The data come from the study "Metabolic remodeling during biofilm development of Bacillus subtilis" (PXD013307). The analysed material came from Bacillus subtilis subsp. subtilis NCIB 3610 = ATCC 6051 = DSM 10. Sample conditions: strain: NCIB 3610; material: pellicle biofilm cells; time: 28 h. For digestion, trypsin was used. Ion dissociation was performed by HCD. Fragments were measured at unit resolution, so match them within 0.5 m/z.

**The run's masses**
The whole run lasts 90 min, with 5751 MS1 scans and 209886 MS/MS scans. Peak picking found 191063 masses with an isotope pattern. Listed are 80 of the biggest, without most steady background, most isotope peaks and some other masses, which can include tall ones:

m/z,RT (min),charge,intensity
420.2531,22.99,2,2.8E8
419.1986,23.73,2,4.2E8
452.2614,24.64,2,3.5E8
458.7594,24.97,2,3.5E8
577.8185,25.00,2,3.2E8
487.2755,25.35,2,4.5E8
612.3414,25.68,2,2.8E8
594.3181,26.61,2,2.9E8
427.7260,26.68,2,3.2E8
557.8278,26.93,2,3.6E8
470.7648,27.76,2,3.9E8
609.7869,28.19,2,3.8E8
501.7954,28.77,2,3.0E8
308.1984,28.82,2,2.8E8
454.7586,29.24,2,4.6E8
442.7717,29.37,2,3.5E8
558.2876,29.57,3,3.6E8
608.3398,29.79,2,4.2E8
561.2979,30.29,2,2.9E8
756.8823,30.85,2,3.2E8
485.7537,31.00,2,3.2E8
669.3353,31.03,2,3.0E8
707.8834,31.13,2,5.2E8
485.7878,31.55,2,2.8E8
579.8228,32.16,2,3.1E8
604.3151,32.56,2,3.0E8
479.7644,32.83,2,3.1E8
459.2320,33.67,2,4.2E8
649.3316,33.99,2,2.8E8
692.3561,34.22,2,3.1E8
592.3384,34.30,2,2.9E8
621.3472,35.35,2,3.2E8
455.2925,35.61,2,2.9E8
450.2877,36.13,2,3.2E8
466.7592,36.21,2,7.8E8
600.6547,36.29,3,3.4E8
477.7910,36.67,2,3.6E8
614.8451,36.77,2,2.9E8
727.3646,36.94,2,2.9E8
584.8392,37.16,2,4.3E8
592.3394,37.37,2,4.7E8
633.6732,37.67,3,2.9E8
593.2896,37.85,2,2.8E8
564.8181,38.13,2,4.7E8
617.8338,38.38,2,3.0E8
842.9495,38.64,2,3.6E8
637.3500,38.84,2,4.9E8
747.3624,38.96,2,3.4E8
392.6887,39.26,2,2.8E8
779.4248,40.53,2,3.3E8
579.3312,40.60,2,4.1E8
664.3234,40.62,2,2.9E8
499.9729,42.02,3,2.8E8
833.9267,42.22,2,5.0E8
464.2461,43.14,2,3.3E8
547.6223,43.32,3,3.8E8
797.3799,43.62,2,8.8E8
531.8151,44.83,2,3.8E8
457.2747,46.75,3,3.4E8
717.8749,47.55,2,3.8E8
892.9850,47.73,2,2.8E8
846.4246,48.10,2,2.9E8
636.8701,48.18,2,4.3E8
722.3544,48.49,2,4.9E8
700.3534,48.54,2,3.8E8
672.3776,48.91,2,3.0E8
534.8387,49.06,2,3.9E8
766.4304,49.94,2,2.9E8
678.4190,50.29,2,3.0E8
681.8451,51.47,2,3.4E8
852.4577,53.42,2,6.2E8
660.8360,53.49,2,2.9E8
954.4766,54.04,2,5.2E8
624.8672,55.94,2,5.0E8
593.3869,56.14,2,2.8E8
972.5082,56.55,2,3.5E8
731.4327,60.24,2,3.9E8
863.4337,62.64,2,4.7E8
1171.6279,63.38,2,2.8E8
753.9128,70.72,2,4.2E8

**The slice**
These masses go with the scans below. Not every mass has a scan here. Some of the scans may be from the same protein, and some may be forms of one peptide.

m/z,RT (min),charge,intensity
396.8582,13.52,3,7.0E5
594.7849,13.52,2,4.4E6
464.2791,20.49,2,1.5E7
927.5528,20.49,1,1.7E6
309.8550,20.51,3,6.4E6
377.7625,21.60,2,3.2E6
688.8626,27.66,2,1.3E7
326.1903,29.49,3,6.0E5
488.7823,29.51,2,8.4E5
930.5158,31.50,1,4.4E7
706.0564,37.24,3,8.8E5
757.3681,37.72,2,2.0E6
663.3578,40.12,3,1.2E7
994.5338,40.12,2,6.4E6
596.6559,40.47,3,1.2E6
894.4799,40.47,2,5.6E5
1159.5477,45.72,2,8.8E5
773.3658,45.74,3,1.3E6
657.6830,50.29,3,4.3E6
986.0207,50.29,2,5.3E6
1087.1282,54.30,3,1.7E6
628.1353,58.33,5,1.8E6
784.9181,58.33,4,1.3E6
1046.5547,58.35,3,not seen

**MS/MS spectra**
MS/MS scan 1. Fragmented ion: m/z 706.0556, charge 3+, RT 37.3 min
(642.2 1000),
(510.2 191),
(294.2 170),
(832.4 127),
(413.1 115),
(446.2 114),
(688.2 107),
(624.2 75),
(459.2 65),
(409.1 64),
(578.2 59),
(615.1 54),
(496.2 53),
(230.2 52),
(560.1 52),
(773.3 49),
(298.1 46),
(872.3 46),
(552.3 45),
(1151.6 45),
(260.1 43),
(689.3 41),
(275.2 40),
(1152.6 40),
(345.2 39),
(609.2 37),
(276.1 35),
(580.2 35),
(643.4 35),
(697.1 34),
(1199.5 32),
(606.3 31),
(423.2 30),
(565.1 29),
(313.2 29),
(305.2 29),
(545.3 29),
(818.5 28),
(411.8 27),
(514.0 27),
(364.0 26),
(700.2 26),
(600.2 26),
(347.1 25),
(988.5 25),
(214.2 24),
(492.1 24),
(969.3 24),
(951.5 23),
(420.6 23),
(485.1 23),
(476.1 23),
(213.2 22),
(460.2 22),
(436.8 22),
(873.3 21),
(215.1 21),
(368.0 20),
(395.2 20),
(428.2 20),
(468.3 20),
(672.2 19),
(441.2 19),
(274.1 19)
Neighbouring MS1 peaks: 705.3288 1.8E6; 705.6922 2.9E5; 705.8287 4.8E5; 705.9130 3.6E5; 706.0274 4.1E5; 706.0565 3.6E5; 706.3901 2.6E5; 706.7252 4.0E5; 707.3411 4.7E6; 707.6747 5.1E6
Suggested sequence: QIVDRLDQYIVGQQNAKK (confidence 0.40)
Protein: ATP-dependent protease ATPase subunit ClpY (clpY, P39778), if the peptide is right
Peak assignments:
m/z 275.2: y2
m/z 773.3: y7
m/z 872.3: y8
m/z 688.2: y12-NH3 2+
m/z 313.2: a3
m/z 873.3: y8 isotope

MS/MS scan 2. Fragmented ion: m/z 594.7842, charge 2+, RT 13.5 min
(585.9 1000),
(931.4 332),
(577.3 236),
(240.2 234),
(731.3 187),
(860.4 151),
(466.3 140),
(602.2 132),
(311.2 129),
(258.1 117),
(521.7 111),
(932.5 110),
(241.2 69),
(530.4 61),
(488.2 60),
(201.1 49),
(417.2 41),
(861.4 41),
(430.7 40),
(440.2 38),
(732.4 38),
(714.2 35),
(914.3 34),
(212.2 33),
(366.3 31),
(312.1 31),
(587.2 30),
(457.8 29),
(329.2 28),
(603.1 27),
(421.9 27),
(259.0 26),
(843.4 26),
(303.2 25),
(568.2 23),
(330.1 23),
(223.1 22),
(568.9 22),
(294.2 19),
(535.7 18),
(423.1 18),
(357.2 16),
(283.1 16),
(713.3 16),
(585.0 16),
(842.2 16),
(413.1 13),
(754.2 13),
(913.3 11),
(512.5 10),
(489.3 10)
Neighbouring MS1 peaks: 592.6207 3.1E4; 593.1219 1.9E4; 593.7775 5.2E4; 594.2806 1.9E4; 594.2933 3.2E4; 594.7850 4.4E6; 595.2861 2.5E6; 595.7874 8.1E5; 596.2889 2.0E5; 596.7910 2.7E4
Suggested sequence: EQAEENANKR (confidence 0.99)
Protein: ATP-dependent protease ATPase subunit ClpY (clpY, P39778)
Peak assignments:
m/z 303.2: y2
m/z 417.2: y3
m/z 488.2: y4
m/z 602.2: y5
m/z 731.3: y6
m/z 366.3: y6 2+
m/z 860.4: y7
m/z 430.7: y7 2+
m/z 931.4: y8
m/z 466.3: y8 2+
m/z 530.4: y9 2+
m/z 258.1: b2
m/z 329.2: b3
m/z 587.2: b5
m/z 714.2: y6-NH3
m/z 843.4: y7-NH3
m/z 914.3: y8-NH3
m/z 240.2: b2-H2O
m/z 311.2: b3-H2O
m/z 440.2: b4-H2O
m/z 754.2: b7-H2O
m/z 521.7: y9-H2O 2+ or y9-NH3 2+
m/z 585.9: p-H2O 2+
m/z 489.3: y4 isotope
m/z 603.1: y5 isotope
m/z 732.4: y6 isotope
m/z 861.4: y7 isotope
m/z 932.5: y8 isotope

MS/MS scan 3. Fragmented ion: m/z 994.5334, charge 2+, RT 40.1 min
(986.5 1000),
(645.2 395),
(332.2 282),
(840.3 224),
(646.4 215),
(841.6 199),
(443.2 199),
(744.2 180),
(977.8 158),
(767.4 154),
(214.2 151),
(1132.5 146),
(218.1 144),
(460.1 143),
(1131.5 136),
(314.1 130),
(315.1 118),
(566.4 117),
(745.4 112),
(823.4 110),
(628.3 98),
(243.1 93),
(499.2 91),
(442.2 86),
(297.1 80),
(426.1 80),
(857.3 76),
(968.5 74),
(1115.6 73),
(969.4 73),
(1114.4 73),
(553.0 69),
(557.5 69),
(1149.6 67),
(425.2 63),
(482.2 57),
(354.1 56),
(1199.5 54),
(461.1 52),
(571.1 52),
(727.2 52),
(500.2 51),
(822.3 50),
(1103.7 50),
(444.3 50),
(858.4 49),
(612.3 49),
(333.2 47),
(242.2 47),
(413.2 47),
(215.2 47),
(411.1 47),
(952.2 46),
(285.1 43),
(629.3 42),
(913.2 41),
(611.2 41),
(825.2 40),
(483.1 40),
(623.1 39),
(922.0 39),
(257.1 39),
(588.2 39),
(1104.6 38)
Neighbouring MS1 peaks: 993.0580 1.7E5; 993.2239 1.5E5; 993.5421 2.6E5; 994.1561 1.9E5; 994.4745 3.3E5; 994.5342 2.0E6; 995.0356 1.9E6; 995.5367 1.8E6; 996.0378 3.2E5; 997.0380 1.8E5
Suggested sequence: QIVDRLDQYIVGQQNAK (confidence 0.99)
Protein: ATP-dependent protease ATPase subunit ClpY (clpY, P39778)
Peak assignments:
m/z 218.1: y2
m/z 332.2: y3
m/z 460.1: y4
m/z 588.2: y5
m/z 645.2: y6
m/z 744.2: y7
m/z 857.3: y8
m/z 242.2: b2
m/z 612.3: b5
m/z 840.3: b7
m/z 968.5: b8
m/z 1131.5: b9
m/z 314.1: y3-H2O
m/z 442.2: y4-H2O
m/z 443.2: y4-NH3
m/z 571.1: y5-NH3
m/z 628.3: y6-NH3
m/z 822.3: b7-H2O
m/z 823.4: b7-NH3
m/z 1114.4: b9-NH3
m/z 214.2: a2
m/z 986.5: p-NH3 2+
m/z 444.3: y4-NH3 isotope
m/z 461.1: y4 isotope
m/z 629.3: y6-NH3 isotope
m/z 646.4: y6 isotope
m/z 745.4: y7 isotope
m/z 858.4: y8 isotope

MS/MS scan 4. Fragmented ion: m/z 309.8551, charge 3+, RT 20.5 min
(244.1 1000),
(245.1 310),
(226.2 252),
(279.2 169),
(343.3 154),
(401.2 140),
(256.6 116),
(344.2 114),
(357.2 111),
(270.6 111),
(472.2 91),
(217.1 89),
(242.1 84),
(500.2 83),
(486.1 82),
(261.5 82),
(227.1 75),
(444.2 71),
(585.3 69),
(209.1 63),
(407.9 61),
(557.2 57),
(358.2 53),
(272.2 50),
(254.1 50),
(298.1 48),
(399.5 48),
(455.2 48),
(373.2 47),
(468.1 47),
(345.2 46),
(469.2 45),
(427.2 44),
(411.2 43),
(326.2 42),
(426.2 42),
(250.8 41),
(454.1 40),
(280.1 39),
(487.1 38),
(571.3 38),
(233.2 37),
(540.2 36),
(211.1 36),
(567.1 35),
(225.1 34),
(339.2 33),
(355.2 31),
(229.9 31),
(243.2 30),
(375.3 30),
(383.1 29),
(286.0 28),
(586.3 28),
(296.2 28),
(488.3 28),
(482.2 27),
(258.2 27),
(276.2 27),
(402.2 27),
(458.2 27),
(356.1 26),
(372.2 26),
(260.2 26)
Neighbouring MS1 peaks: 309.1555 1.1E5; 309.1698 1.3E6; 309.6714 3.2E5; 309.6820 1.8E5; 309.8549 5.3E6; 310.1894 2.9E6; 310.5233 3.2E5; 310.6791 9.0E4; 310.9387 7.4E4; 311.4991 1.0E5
Suggested sequence: LKDEVVPK (confidence 0.99)
Protein: ATP-dependent protease ATPase subunit ClpY (clpY, P39778)
Peak assignments:
m/z 244.1: y2
m/z 343.3: y3
m/z 571.3: y5
m/z 242.1: b2
m/z 357.2: b3
m/z 486.1: b4
m/z 585.3: b5
m/z 226.2: y2-H2O
m/z 586.3: b5 isotope

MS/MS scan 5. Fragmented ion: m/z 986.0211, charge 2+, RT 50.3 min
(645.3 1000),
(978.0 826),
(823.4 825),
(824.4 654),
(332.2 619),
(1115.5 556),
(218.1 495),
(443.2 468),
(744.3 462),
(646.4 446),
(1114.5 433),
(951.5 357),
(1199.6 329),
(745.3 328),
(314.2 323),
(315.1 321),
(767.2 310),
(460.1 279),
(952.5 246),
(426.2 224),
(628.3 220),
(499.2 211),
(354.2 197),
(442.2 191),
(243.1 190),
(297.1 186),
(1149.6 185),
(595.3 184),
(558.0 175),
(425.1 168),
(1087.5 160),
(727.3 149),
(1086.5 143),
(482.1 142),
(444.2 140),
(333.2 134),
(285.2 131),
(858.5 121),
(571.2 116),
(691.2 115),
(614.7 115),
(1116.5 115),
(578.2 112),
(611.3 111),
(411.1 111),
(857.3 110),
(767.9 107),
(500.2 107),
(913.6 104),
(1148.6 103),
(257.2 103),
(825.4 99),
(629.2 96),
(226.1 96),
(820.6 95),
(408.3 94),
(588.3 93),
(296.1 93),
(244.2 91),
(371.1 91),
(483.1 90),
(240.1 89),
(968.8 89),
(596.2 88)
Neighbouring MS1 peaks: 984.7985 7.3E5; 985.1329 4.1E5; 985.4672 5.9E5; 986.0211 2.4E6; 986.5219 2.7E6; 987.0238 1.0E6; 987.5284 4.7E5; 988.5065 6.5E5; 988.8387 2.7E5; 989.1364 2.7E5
Compared with scan 3, this peptide measures about 17.02 Da lighter. The peaks in common include that scan's y2, y3, y4, y5, y6, y7 and y8. Shifted by that mass: that scan's b5 to 595.3, b7 to 823.4, b8 to 951.5, b9 to 1114.5.
Suggested sequence: (-17.03)-QIVDRLDQYIVGQQNAK (confidence 0.99)
Protein: ATP-dependent protease ATPase subunit ClpY (clpY, P39778)
Peak assignments:
m/z 218.1: y2
m/z 332.2: y3
m/z 460.1: y4
m/z 588.3: y5
m/z 645.3: y6
m/z 744.3: y7
m/z 857.3: y8
m/z 1148.6: y10
m/z 767.2: y13 2+
m/z 595.3: b5
m/z 823.4: b7
m/z 951.5: b8
m/z 1114.5: b9
m/z 314.2: y3-H2O
m/z 442.2: y4-H2O
m/z 443.2: y4-NH3
m/z 571.2: y5-NH3
m/z 628.3: y6-NH3
m/z 727.3: y7-NH3
m/z 578.2: b5-NH3
m/z 296.1: a3
m/z 411.1: a4
m/z 1086.5: a9
m/z 978.0: p-NH3 2+
m/z 444.2: y4-NH3 isotope
m/z 596.2: b5 isotope
m/z 629.2: y6-NH3 isotope
m/z 646.4: y6 isotope
m/z 952.5: b8 isotope

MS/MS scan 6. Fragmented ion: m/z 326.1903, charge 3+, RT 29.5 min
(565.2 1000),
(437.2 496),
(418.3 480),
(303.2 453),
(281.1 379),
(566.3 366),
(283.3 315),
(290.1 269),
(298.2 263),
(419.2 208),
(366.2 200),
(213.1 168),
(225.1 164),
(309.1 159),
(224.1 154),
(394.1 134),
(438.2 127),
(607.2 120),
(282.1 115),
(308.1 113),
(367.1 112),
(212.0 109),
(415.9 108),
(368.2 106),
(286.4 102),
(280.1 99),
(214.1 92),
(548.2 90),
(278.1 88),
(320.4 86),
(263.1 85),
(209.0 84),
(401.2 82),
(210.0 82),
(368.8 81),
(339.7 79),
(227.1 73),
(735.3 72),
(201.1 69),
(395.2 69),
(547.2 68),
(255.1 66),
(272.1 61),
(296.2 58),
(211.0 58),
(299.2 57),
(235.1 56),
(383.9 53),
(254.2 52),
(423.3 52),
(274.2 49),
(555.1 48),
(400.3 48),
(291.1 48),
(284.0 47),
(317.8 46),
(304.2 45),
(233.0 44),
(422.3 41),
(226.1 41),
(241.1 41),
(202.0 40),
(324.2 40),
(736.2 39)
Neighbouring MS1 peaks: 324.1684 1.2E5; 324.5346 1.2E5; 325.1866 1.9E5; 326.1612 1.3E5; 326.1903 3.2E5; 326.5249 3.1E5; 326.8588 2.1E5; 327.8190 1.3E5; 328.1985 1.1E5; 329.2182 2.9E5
Suggested sequence: QLGIFDRK (confidence 0.99)
Protein: N-acetylglucosamine-6-phosphate deacetylase (nagA, O34450)
Peak assignments:
m/z 303.2: y2
m/z 418.3: y3
m/z 565.2: y4
m/z 283.3: y4 2+
m/z 339.7: y5 2+
m/z 735.3: y6
m/z 280.1: b5 2+
m/z 400.3: y3-H2O
m/z 401.2: y3-NH3
m/z 224.1: b2-H2O
m/z 225.1: b2-NH3
m/z 281.1: b3-H2O
m/z 415.9: b7 2+ or y7-H2O 2+
m/z 320.4: p-H2O 3+
m/z 566.3: y4 isotope
m/z 736.2: y6 isotope

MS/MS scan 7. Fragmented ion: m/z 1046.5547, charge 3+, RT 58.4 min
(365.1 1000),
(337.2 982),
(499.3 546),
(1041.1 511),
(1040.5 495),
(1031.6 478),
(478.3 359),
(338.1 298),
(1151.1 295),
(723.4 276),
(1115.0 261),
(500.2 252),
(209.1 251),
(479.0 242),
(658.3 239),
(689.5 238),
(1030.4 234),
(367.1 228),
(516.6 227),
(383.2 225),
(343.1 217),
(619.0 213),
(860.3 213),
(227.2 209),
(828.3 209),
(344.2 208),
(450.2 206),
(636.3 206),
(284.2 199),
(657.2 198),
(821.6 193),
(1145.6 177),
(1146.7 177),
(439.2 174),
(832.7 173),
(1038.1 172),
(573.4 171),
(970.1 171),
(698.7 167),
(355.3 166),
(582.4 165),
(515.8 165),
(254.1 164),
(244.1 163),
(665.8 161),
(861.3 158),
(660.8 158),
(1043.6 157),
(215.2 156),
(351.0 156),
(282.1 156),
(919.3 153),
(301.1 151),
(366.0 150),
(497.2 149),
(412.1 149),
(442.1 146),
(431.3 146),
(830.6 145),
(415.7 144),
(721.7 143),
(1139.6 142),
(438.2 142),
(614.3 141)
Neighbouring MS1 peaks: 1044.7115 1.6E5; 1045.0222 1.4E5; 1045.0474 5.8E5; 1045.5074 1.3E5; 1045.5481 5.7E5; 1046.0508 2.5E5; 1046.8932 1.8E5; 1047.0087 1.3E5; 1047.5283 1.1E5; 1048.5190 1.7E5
Suggested sequence: EPGVIGTALAHDGFVTELIADGIHSHPLAAK with an M+1 precursor (confidence 0.90)
Protein: N-acetylglucosamine-6-phosphate deacetylase (nagA, O34450)
Peak assignments:
m/z 499.3: y5
m/z 723.4: y7
m/z 860.3: y8
m/z 1145.6: y11
m/z 573.4: y11 2+
m/z 227.2: b2
m/z 284.2: b3
m/z 383.2: b4
m/z 209.1: b2-H2O
m/z 365.1: b4-H2O
m/z 478.3: b5-H2O
m/z 636.3: y6 or b7-H2O
m/z 1040.5: p-H2O 3+
m/z 366.0: b4-H2O isotope

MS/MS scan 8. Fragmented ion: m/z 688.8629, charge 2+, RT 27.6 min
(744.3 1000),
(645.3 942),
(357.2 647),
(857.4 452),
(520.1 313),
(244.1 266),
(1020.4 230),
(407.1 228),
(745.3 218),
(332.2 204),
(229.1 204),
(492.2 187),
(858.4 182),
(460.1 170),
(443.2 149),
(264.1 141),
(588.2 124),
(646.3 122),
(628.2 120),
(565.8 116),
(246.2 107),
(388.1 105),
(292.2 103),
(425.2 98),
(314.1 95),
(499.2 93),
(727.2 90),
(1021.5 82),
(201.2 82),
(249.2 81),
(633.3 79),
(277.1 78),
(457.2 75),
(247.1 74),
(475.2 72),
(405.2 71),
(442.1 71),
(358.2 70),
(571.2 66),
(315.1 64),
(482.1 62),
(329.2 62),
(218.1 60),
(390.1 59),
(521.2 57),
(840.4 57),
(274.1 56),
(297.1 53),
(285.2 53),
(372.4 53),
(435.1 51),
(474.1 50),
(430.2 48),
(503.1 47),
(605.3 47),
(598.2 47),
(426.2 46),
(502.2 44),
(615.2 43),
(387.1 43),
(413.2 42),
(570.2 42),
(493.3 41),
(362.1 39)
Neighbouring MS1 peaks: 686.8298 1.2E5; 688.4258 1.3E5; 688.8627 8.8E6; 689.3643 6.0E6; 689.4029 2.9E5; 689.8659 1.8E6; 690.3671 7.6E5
Against scan 3, this peptide measures about 611.34 Da lighter. Recurring here: scan 3's y2, y3, y4, y5, y6, y7 and y8. Shifted by that mass: scan 3's b7 to 229.1 (b2 here), b8 to 357.2 (b3 here), b9 to 520.1 (b4 here).
Suggested sequence: LDQYIVGQQNAK (confidence 0.99)
Protein: ATP-dependent protease ATPase subunit ClpY (clpY, P39778)
Peak assignments:
m/z 218.1: y2
m/z 332.2: y3
m/z 460.1: y4
m/z 588.2: y5
m/z 645.3: y6
m/z 744.3: y7
m/z 857.4: y8
m/z 1020.4: y9
m/z 229.1: b2
m/z 357.2: b3
m/z 520.1: b4
m/z 633.3: b5
m/z 314.1: y3-H2O
m/z 442.1: y4-H2O
m/z 443.2: y4-NH3
m/z 570.2: y5-H2O
m/z 571.2: y5-NH3
m/z 628.2: y6-NH3
m/z 727.2: y7-NH3
m/z 840.4: y8-NH3
m/z 502.2: b4-H2O
m/z 503.1: b4-NH3
m/z 615.2: b5-H2O
m/z 329.2: a3
m/z 492.2: a4
m/z 605.3: a5
m/z 201.2: a2 or y2-NH3
m/z 358.2: b3 isotope
m/z 521.2: b4 isotope
m/z 646.3: y6 isotope
m/z 745.3: y7 isotope
m/z 858.4: y8 isotope
m/z 1021.5: y9 isotope

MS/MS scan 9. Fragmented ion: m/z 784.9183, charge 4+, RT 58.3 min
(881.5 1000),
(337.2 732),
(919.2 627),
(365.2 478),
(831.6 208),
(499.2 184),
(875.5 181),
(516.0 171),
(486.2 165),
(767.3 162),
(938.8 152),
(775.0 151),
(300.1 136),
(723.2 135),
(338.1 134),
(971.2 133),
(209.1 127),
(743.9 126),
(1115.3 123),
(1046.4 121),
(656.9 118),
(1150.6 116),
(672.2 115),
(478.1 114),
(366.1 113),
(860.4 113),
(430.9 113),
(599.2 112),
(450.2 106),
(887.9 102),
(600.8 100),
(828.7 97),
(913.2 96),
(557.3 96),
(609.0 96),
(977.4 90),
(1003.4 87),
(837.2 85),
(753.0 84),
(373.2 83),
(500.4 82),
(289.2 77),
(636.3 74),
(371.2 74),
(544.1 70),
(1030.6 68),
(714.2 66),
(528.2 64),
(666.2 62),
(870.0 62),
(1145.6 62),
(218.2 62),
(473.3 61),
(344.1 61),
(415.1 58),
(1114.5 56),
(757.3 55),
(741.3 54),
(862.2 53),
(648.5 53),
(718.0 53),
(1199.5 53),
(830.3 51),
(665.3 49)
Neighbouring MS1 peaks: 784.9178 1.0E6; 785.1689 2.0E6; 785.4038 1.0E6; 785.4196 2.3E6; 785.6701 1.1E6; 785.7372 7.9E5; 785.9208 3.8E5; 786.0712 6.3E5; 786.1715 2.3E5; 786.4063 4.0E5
Suggested sequence: EPGVIGTALAHDGFVTELIADGIHSHPLAAK (confidence 0.99)
Protein: N-acetylglucosamine-6-phosphate deacetylase (nagA, O34450)
Peak assignments:
m/z 218.2: y2
m/z 289.2: y3
m/z 499.2: y5
m/z 723.2: y7
m/z 860.4: y8
m/z 430.9: y8 2+
m/z 1030.6: y10
m/z 516.0: y10 2+
m/z 1145.6: y11
m/z 665.3: y13 2+
m/z 837.2: y16 2+
m/z 1114.5: y21 2+
m/z 767.3: y22 3+
m/z 862.2: y25 3+
m/z 919.2: y27 3+
m/z 1003.4: y30 3+
m/z 1046.4: b11
m/z 1199.5: y12-NH3
m/z 365.2: b4-H2O
m/z 478.1: b5-H2O
m/z 881.5: y26 3+ or a10
m/z 366.1: b4-H2O isotope
m/z 500.4: y5 isotope

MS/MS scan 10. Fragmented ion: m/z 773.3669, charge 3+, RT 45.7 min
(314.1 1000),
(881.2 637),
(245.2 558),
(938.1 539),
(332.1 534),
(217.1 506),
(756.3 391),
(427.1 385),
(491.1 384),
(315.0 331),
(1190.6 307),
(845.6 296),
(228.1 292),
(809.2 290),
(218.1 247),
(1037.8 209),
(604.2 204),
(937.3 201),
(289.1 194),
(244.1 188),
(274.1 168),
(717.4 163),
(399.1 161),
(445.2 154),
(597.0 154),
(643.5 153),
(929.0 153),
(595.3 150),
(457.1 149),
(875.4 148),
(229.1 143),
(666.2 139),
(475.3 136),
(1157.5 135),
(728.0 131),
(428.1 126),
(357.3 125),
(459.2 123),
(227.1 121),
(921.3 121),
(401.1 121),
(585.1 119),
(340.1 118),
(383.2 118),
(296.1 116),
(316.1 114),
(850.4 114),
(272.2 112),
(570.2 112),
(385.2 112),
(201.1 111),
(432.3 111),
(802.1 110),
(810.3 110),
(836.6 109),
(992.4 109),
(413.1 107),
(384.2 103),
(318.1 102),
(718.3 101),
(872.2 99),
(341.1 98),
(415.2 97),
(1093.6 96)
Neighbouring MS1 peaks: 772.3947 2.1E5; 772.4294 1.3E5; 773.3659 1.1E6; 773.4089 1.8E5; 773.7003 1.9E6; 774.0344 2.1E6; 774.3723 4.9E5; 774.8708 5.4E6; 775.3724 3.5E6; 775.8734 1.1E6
Suggested sequence: DESIIASMGHTDADSALLSDAAK (confidence 0.99)
Protein: N-acetylglucosamine-6-phosphate deacetylase (nagA, O34450)
Peak assignments:
m/z 289.1: y3
m/z 491.1: y5
m/z 604.2: y6
m/z 717.4: y7
m/z 875.4: y9
m/z 802.1: y16 2+
m/z 845.6: y17 2+
m/z 881.2: y18 2+
m/z 937.3: y19 2+
m/z 1037.8: y21 2+
m/z 245.2: b2
m/z 332.1: b3
m/z 445.2: b4
m/z 201.1: y2-NH3
m/z 272.2: y3-NH3
m/z 314.1: b3-H2O
m/z 427.1: b4-H2O
m/z 217.1: a2
m/z 428.1: b4-H2O isotope

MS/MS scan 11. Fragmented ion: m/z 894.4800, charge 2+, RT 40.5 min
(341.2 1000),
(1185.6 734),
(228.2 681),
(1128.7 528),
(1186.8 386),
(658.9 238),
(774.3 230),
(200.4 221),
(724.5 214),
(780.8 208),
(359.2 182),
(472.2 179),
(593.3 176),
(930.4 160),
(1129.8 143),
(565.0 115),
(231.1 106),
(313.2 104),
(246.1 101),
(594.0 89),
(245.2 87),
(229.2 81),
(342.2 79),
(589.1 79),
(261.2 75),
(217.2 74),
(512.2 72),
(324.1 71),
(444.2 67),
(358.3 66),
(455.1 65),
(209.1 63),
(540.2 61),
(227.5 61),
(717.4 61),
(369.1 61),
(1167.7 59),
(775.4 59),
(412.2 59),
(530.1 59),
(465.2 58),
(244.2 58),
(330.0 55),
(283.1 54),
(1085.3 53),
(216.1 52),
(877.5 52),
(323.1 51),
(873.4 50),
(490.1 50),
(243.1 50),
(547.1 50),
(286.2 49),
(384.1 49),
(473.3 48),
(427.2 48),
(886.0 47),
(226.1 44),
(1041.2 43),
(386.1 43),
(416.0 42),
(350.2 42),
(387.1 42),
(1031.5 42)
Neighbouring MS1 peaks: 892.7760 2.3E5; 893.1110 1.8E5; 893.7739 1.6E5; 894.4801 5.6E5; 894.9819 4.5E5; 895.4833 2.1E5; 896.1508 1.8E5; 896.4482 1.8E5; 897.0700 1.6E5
Suggested sequence: NILMMGPTGVGKTEIAR (confidence 0.99)
Protein: ATP-dependent protease ATPase subunit ClpY (clpY, P39778)
Peak assignments:
m/z 246.1: y2
m/z 359.2: y3
m/z 589.1: y5
m/z 717.4: y6
m/z 774.3: y7
m/z 873.4: y8
m/z 930.4: y9
m/z 1031.5: y10
m/z 1128.7: y11
m/z 565.0: y11 2+
m/z 1185.6: y12
m/z 593.3: y12 2+
m/z 658.9: y13 2+
m/z 724.5: y14 2+
m/z 780.8: y15 2+
m/z 228.2: b2
m/z 341.2: b3
m/z 472.2: b4
m/z 1167.7: y12-H2O
m/z 323.1: b3-H2O
m/z 324.1: b3-NH3
m/z 455.1: b4-NH3
m/z 313.2: a3
m/z 444.2: a4
m/z 473.3: b4 isotope
m/z 775.4: y7 isotope
m/z 1129.8: y11 isotope
m/z 1186.8: y12 isotope

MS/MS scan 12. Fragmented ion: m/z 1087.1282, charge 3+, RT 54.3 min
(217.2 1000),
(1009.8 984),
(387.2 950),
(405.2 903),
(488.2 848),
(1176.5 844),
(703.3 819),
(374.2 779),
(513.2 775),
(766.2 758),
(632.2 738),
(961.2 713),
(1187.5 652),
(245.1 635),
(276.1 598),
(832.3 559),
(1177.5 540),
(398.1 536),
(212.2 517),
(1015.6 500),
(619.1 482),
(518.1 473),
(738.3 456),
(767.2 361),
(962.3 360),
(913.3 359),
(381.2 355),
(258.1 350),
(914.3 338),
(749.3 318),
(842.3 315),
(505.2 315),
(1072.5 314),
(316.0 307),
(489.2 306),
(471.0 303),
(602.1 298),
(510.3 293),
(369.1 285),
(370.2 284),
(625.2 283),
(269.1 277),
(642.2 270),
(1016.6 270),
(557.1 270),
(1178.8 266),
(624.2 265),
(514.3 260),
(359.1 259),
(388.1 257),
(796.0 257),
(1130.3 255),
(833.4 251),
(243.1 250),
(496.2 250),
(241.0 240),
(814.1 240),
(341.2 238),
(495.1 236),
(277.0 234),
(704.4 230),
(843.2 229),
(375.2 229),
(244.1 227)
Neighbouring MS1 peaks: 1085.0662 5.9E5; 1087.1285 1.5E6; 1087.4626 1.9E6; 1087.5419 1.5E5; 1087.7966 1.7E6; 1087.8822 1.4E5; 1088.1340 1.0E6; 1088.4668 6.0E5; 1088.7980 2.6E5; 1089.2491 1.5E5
Suggested sequence: NPFEMFFGGSQPNGEDEAESQEEANIEEK (confidence 0.99)
Protein: ATP-dependent protease ATPase subunit ClpY (clpY, P39778)
Peak assignments:
m/z 276.1: y2
m/z 405.2: y3
m/z 518.1: y4
m/z 632.2: y5
m/z 703.3: y6
m/z 832.3: y7
m/z 1176.5: y10
m/z 1009.8: y18 2+
m/z 212.2: b2
m/z 359.1: b3
m/z 488.2: b4
m/z 619.1: b5
m/z 766.2: b6
m/z 913.3: b7
m/z 602.1: b5-NH3
m/z 961.2: y8 or y17 2+
m/z 489.2: b4 isotope
m/z 704.4: y6 isotope
m/z 767.2: b6 isotope
m/z 833.4: y7 isotope
m/z 1177.5: y10 isotope

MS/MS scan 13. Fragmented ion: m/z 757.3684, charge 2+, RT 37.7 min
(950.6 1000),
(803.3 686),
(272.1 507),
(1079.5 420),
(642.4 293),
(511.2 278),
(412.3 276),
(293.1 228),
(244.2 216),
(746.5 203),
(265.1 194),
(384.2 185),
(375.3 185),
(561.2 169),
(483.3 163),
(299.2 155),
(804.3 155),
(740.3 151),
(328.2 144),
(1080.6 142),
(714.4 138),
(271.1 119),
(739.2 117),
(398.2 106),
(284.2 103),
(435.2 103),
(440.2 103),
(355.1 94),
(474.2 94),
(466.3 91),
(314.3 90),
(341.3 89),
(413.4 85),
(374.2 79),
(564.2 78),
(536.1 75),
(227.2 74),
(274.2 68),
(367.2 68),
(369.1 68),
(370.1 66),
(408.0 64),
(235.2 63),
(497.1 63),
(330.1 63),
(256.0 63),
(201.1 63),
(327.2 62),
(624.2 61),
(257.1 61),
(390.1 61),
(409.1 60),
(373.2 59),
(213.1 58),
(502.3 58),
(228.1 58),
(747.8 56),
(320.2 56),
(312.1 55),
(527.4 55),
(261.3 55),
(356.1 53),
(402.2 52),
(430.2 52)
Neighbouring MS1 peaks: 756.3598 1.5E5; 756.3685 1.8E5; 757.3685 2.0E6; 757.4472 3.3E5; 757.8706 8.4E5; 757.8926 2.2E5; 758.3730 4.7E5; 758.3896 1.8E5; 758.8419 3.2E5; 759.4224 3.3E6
Suggested sequence: DGVYEFGGQSVTVR (confidence 0.99)
Protein: N-acetylglucosamine-6-phosphate deacetylase (nagA, O34450)
Peak assignments:
m/z 274.2: y2
m/z 375.3: y3
m/z 474.2: y4
m/z 561.2: y5
m/z 746.5: y7
m/z 803.3: y8
m/z 402.2: y8 2+
m/z 950.6: y9
m/z 1079.5: y10
m/z 272.1: b3
m/z 435.2: b4
m/z 564.2: b5
m/z 244.2: a3
m/z 536.1: a5
m/z 740.3: a7
m/z 804.3: y8 isotope
m/z 1080.6: y10 isotope

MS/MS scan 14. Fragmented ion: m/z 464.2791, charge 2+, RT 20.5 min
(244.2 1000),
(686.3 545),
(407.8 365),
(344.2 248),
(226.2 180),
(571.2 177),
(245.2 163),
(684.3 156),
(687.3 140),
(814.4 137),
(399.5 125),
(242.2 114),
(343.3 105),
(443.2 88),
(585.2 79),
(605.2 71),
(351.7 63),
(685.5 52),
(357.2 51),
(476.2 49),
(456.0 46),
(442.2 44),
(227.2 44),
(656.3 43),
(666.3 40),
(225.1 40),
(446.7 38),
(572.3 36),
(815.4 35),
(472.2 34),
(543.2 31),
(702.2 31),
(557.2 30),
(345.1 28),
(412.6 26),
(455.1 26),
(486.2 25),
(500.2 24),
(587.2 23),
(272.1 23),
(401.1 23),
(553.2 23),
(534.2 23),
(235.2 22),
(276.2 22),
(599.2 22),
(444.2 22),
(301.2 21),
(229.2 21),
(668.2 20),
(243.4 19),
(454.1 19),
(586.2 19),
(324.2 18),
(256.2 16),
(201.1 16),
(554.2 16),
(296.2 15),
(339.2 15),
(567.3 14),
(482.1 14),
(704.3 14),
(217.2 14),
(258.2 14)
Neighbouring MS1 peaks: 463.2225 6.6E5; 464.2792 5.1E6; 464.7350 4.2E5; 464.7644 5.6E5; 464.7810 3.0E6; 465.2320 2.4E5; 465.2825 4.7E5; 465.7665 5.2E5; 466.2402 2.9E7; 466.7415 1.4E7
The same neutral mass as scan 4, at another charge and at about the same time. Shared peaks include that scan's b2, b3, b4, b5, y2, y3 and y5.
Suggested sequence: LKDEVVPK (confidence 0.99)
Protein: ATP-dependent protease ATPase subunit ClpY (clpY, P39778)
Peak assignments:
m/z 244.2: y2
m/z 343.3: y3
m/z 442.2: y4
m/z 571.2: y5
m/z 686.3: y6
m/z 344.2: y6 2+
m/z 814.4: y7
m/z 407.8: y7 2+
m/z 242.2: b2
m/z 357.2: b3
m/z 486.2: b4
m/z 585.2: b5
m/z 684.3: b6
m/z 226.2: y2-H2O
m/z 553.2: y5-H2O
m/z 225.1: b2-NH3
m/z 666.3: b6-H2O
m/z 557.2: a5
m/z 656.3: a6
m/z 572.3: y5 isotope
m/z 586.2: b5 isotope
m/z 685.5: b6 isotope
m/z 687.3: y6 isotope
m/z 815.4: y7 isotope

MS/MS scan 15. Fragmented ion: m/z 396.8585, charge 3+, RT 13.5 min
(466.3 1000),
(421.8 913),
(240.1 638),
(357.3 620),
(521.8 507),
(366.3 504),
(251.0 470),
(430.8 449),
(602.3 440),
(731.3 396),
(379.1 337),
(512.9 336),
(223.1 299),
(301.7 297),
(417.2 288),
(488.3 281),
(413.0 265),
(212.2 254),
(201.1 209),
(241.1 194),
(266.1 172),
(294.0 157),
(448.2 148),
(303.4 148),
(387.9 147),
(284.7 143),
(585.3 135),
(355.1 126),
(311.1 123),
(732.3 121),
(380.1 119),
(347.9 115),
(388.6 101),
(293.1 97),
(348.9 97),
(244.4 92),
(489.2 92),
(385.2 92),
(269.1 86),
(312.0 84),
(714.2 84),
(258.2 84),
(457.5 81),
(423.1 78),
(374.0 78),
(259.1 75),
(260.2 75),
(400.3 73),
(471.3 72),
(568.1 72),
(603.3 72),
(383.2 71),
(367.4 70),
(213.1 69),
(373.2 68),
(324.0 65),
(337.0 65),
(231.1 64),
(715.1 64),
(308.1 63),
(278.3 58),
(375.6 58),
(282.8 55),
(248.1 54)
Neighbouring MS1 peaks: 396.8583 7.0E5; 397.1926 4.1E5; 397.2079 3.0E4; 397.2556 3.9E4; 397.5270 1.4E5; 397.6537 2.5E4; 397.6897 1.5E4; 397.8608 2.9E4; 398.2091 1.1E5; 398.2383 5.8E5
The same neutral mass as scan 2, in a different charge state and at about the same time. Recurring here: that scan's y2, y3, y4, y5, y6, y6 2+, y7 2+ and y8 2+.
Suggested sequence: EQAEENANKR (confidence 0.99)
Protein: ATP-dependent protease ATPase subunit ClpY (clpY, P39778)
Peak assignments:
m/z 303.4: y2
m/z 417.2: y3
m/z 488.3: y4
m/z 602.3: y5
m/z 301.7: y5 2+
m/z 731.3: y6
m/z 366.3: y6 2+
m/z 430.8: y7 2+
m/z 466.3: y8 2+
m/z 258.2: b2
m/z 294.0: b5 2+
m/z 400.3: y3-NH3
m/z 471.3: y4-NH3
m/z 240.1: b2-H2O
m/z 311.1: b3-H2O
m/z 489.2: y4 isotope
m/z 603.3: y5 isotope
m/z 732.3: y6 isotope

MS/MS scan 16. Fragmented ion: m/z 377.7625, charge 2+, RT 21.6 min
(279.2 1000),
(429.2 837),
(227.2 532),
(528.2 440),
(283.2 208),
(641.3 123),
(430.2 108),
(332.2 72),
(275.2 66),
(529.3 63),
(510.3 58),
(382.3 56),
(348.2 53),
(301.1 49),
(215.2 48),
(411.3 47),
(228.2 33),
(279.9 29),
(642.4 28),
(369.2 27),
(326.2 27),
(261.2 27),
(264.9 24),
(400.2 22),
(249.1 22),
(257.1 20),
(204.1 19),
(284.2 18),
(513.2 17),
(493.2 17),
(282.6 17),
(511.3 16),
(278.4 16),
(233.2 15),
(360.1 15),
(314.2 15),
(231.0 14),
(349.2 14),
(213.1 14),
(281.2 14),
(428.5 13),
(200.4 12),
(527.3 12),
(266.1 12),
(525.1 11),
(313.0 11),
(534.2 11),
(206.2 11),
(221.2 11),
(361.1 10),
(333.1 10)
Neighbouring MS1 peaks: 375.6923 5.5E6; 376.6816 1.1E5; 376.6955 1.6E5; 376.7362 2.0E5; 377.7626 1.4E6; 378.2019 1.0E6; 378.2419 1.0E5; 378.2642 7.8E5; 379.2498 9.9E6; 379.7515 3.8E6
Suggested sequence: LLVPGKK (confidence 0.99)
Protein: ATP-dependent protease ATPase subunit ClpY (clpY, P39778)
Peak assignments:
m/z 275.2: y2
m/z 332.2: y3
m/z 429.2: y4
m/z 215.2: y4 2+
m/z 528.2: y5
m/z 641.3: y6
m/z 227.2: b2
m/z 326.2: b3
m/z 257.1: y2-H2O
m/z 411.3: y4-H2O
m/z 510.3: y5-H2O
m/z 430.2: y4 isotope
m/z 529.3: y5 isotope
m/z 642.4: y6 isotope

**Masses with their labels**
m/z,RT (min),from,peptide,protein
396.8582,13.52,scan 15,EQAEENANKR,clpY
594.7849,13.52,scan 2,EQAEENANKR,clpY
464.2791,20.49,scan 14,LKDEVVPK,clpY
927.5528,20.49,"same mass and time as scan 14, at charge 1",LKDEVVPK,clpY
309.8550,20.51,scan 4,LKDEVVPK,clpY
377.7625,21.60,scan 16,LLVPGKK,clpY
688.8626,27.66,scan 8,LDQYIVGQQNAK,clpY
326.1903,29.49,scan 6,QLGIFDRK,nagA
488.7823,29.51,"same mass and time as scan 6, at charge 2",QLGIFDRK,nagA
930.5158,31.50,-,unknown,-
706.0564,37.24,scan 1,QIVDRLDQYIVGQQNAKK (only a guess),"clpY, if the peptide is right"
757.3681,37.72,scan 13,DGVYEFGGQSVTVR,nagA
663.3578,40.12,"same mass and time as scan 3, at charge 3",QIVDRLDQYIVGQQNAK,clpY
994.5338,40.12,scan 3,QIVDRLDQYIVGQQNAK,clpY
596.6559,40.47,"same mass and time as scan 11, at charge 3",NILMMGPTGVGKTEIAR,clpY
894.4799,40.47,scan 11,NILMMGPTGVGKTEIAR,clpY
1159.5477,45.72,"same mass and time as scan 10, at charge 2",DESIIASMGHTDADSALLSDAAK,nagA
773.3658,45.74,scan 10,DESIIASMGHTDADSALLSDAAK,nagA
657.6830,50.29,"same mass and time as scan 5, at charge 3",(-17.03)-QIVDRLDQYIVGQQNAK,clpY
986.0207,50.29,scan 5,(-17.03)-QIVDRLDQYIVGQQNAK,clpY
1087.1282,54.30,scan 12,NPFEMFFGGSQPNGEDEAESQEEANIEEK,clpY
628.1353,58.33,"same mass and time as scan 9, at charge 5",EPGVIGTALAHDGFVTELIADGIHSHPLAAK,nagA
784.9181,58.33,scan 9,EPGVIGTALAHDGFVTELIADGIHSHPLAAK,nagA
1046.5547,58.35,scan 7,EPGVIGTALAHDGFVTELIADGIHSHPLAAK with an M+1 precursor,nagA

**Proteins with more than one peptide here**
- Scans 2, 3, 4, 5, 8, 11, 12, 14, 15 and 16: 7 peptides of ATP-dependent protease ATPase subunit ClpY (clpY, P39778). These scans cover residues 10-26, 46-70, 123-132, 136-142 and 149-177 of its 467 residues. Scan 1 may belong here too.
- Scans 6, 7, 9, 10 and 13: 4 peptides of N-acetylglucosamine-6-phosphate deacetylase (nagA, O34450). These scans cover residues 193-215, 235-265, 290-303 and 350-357 of its 396 residues.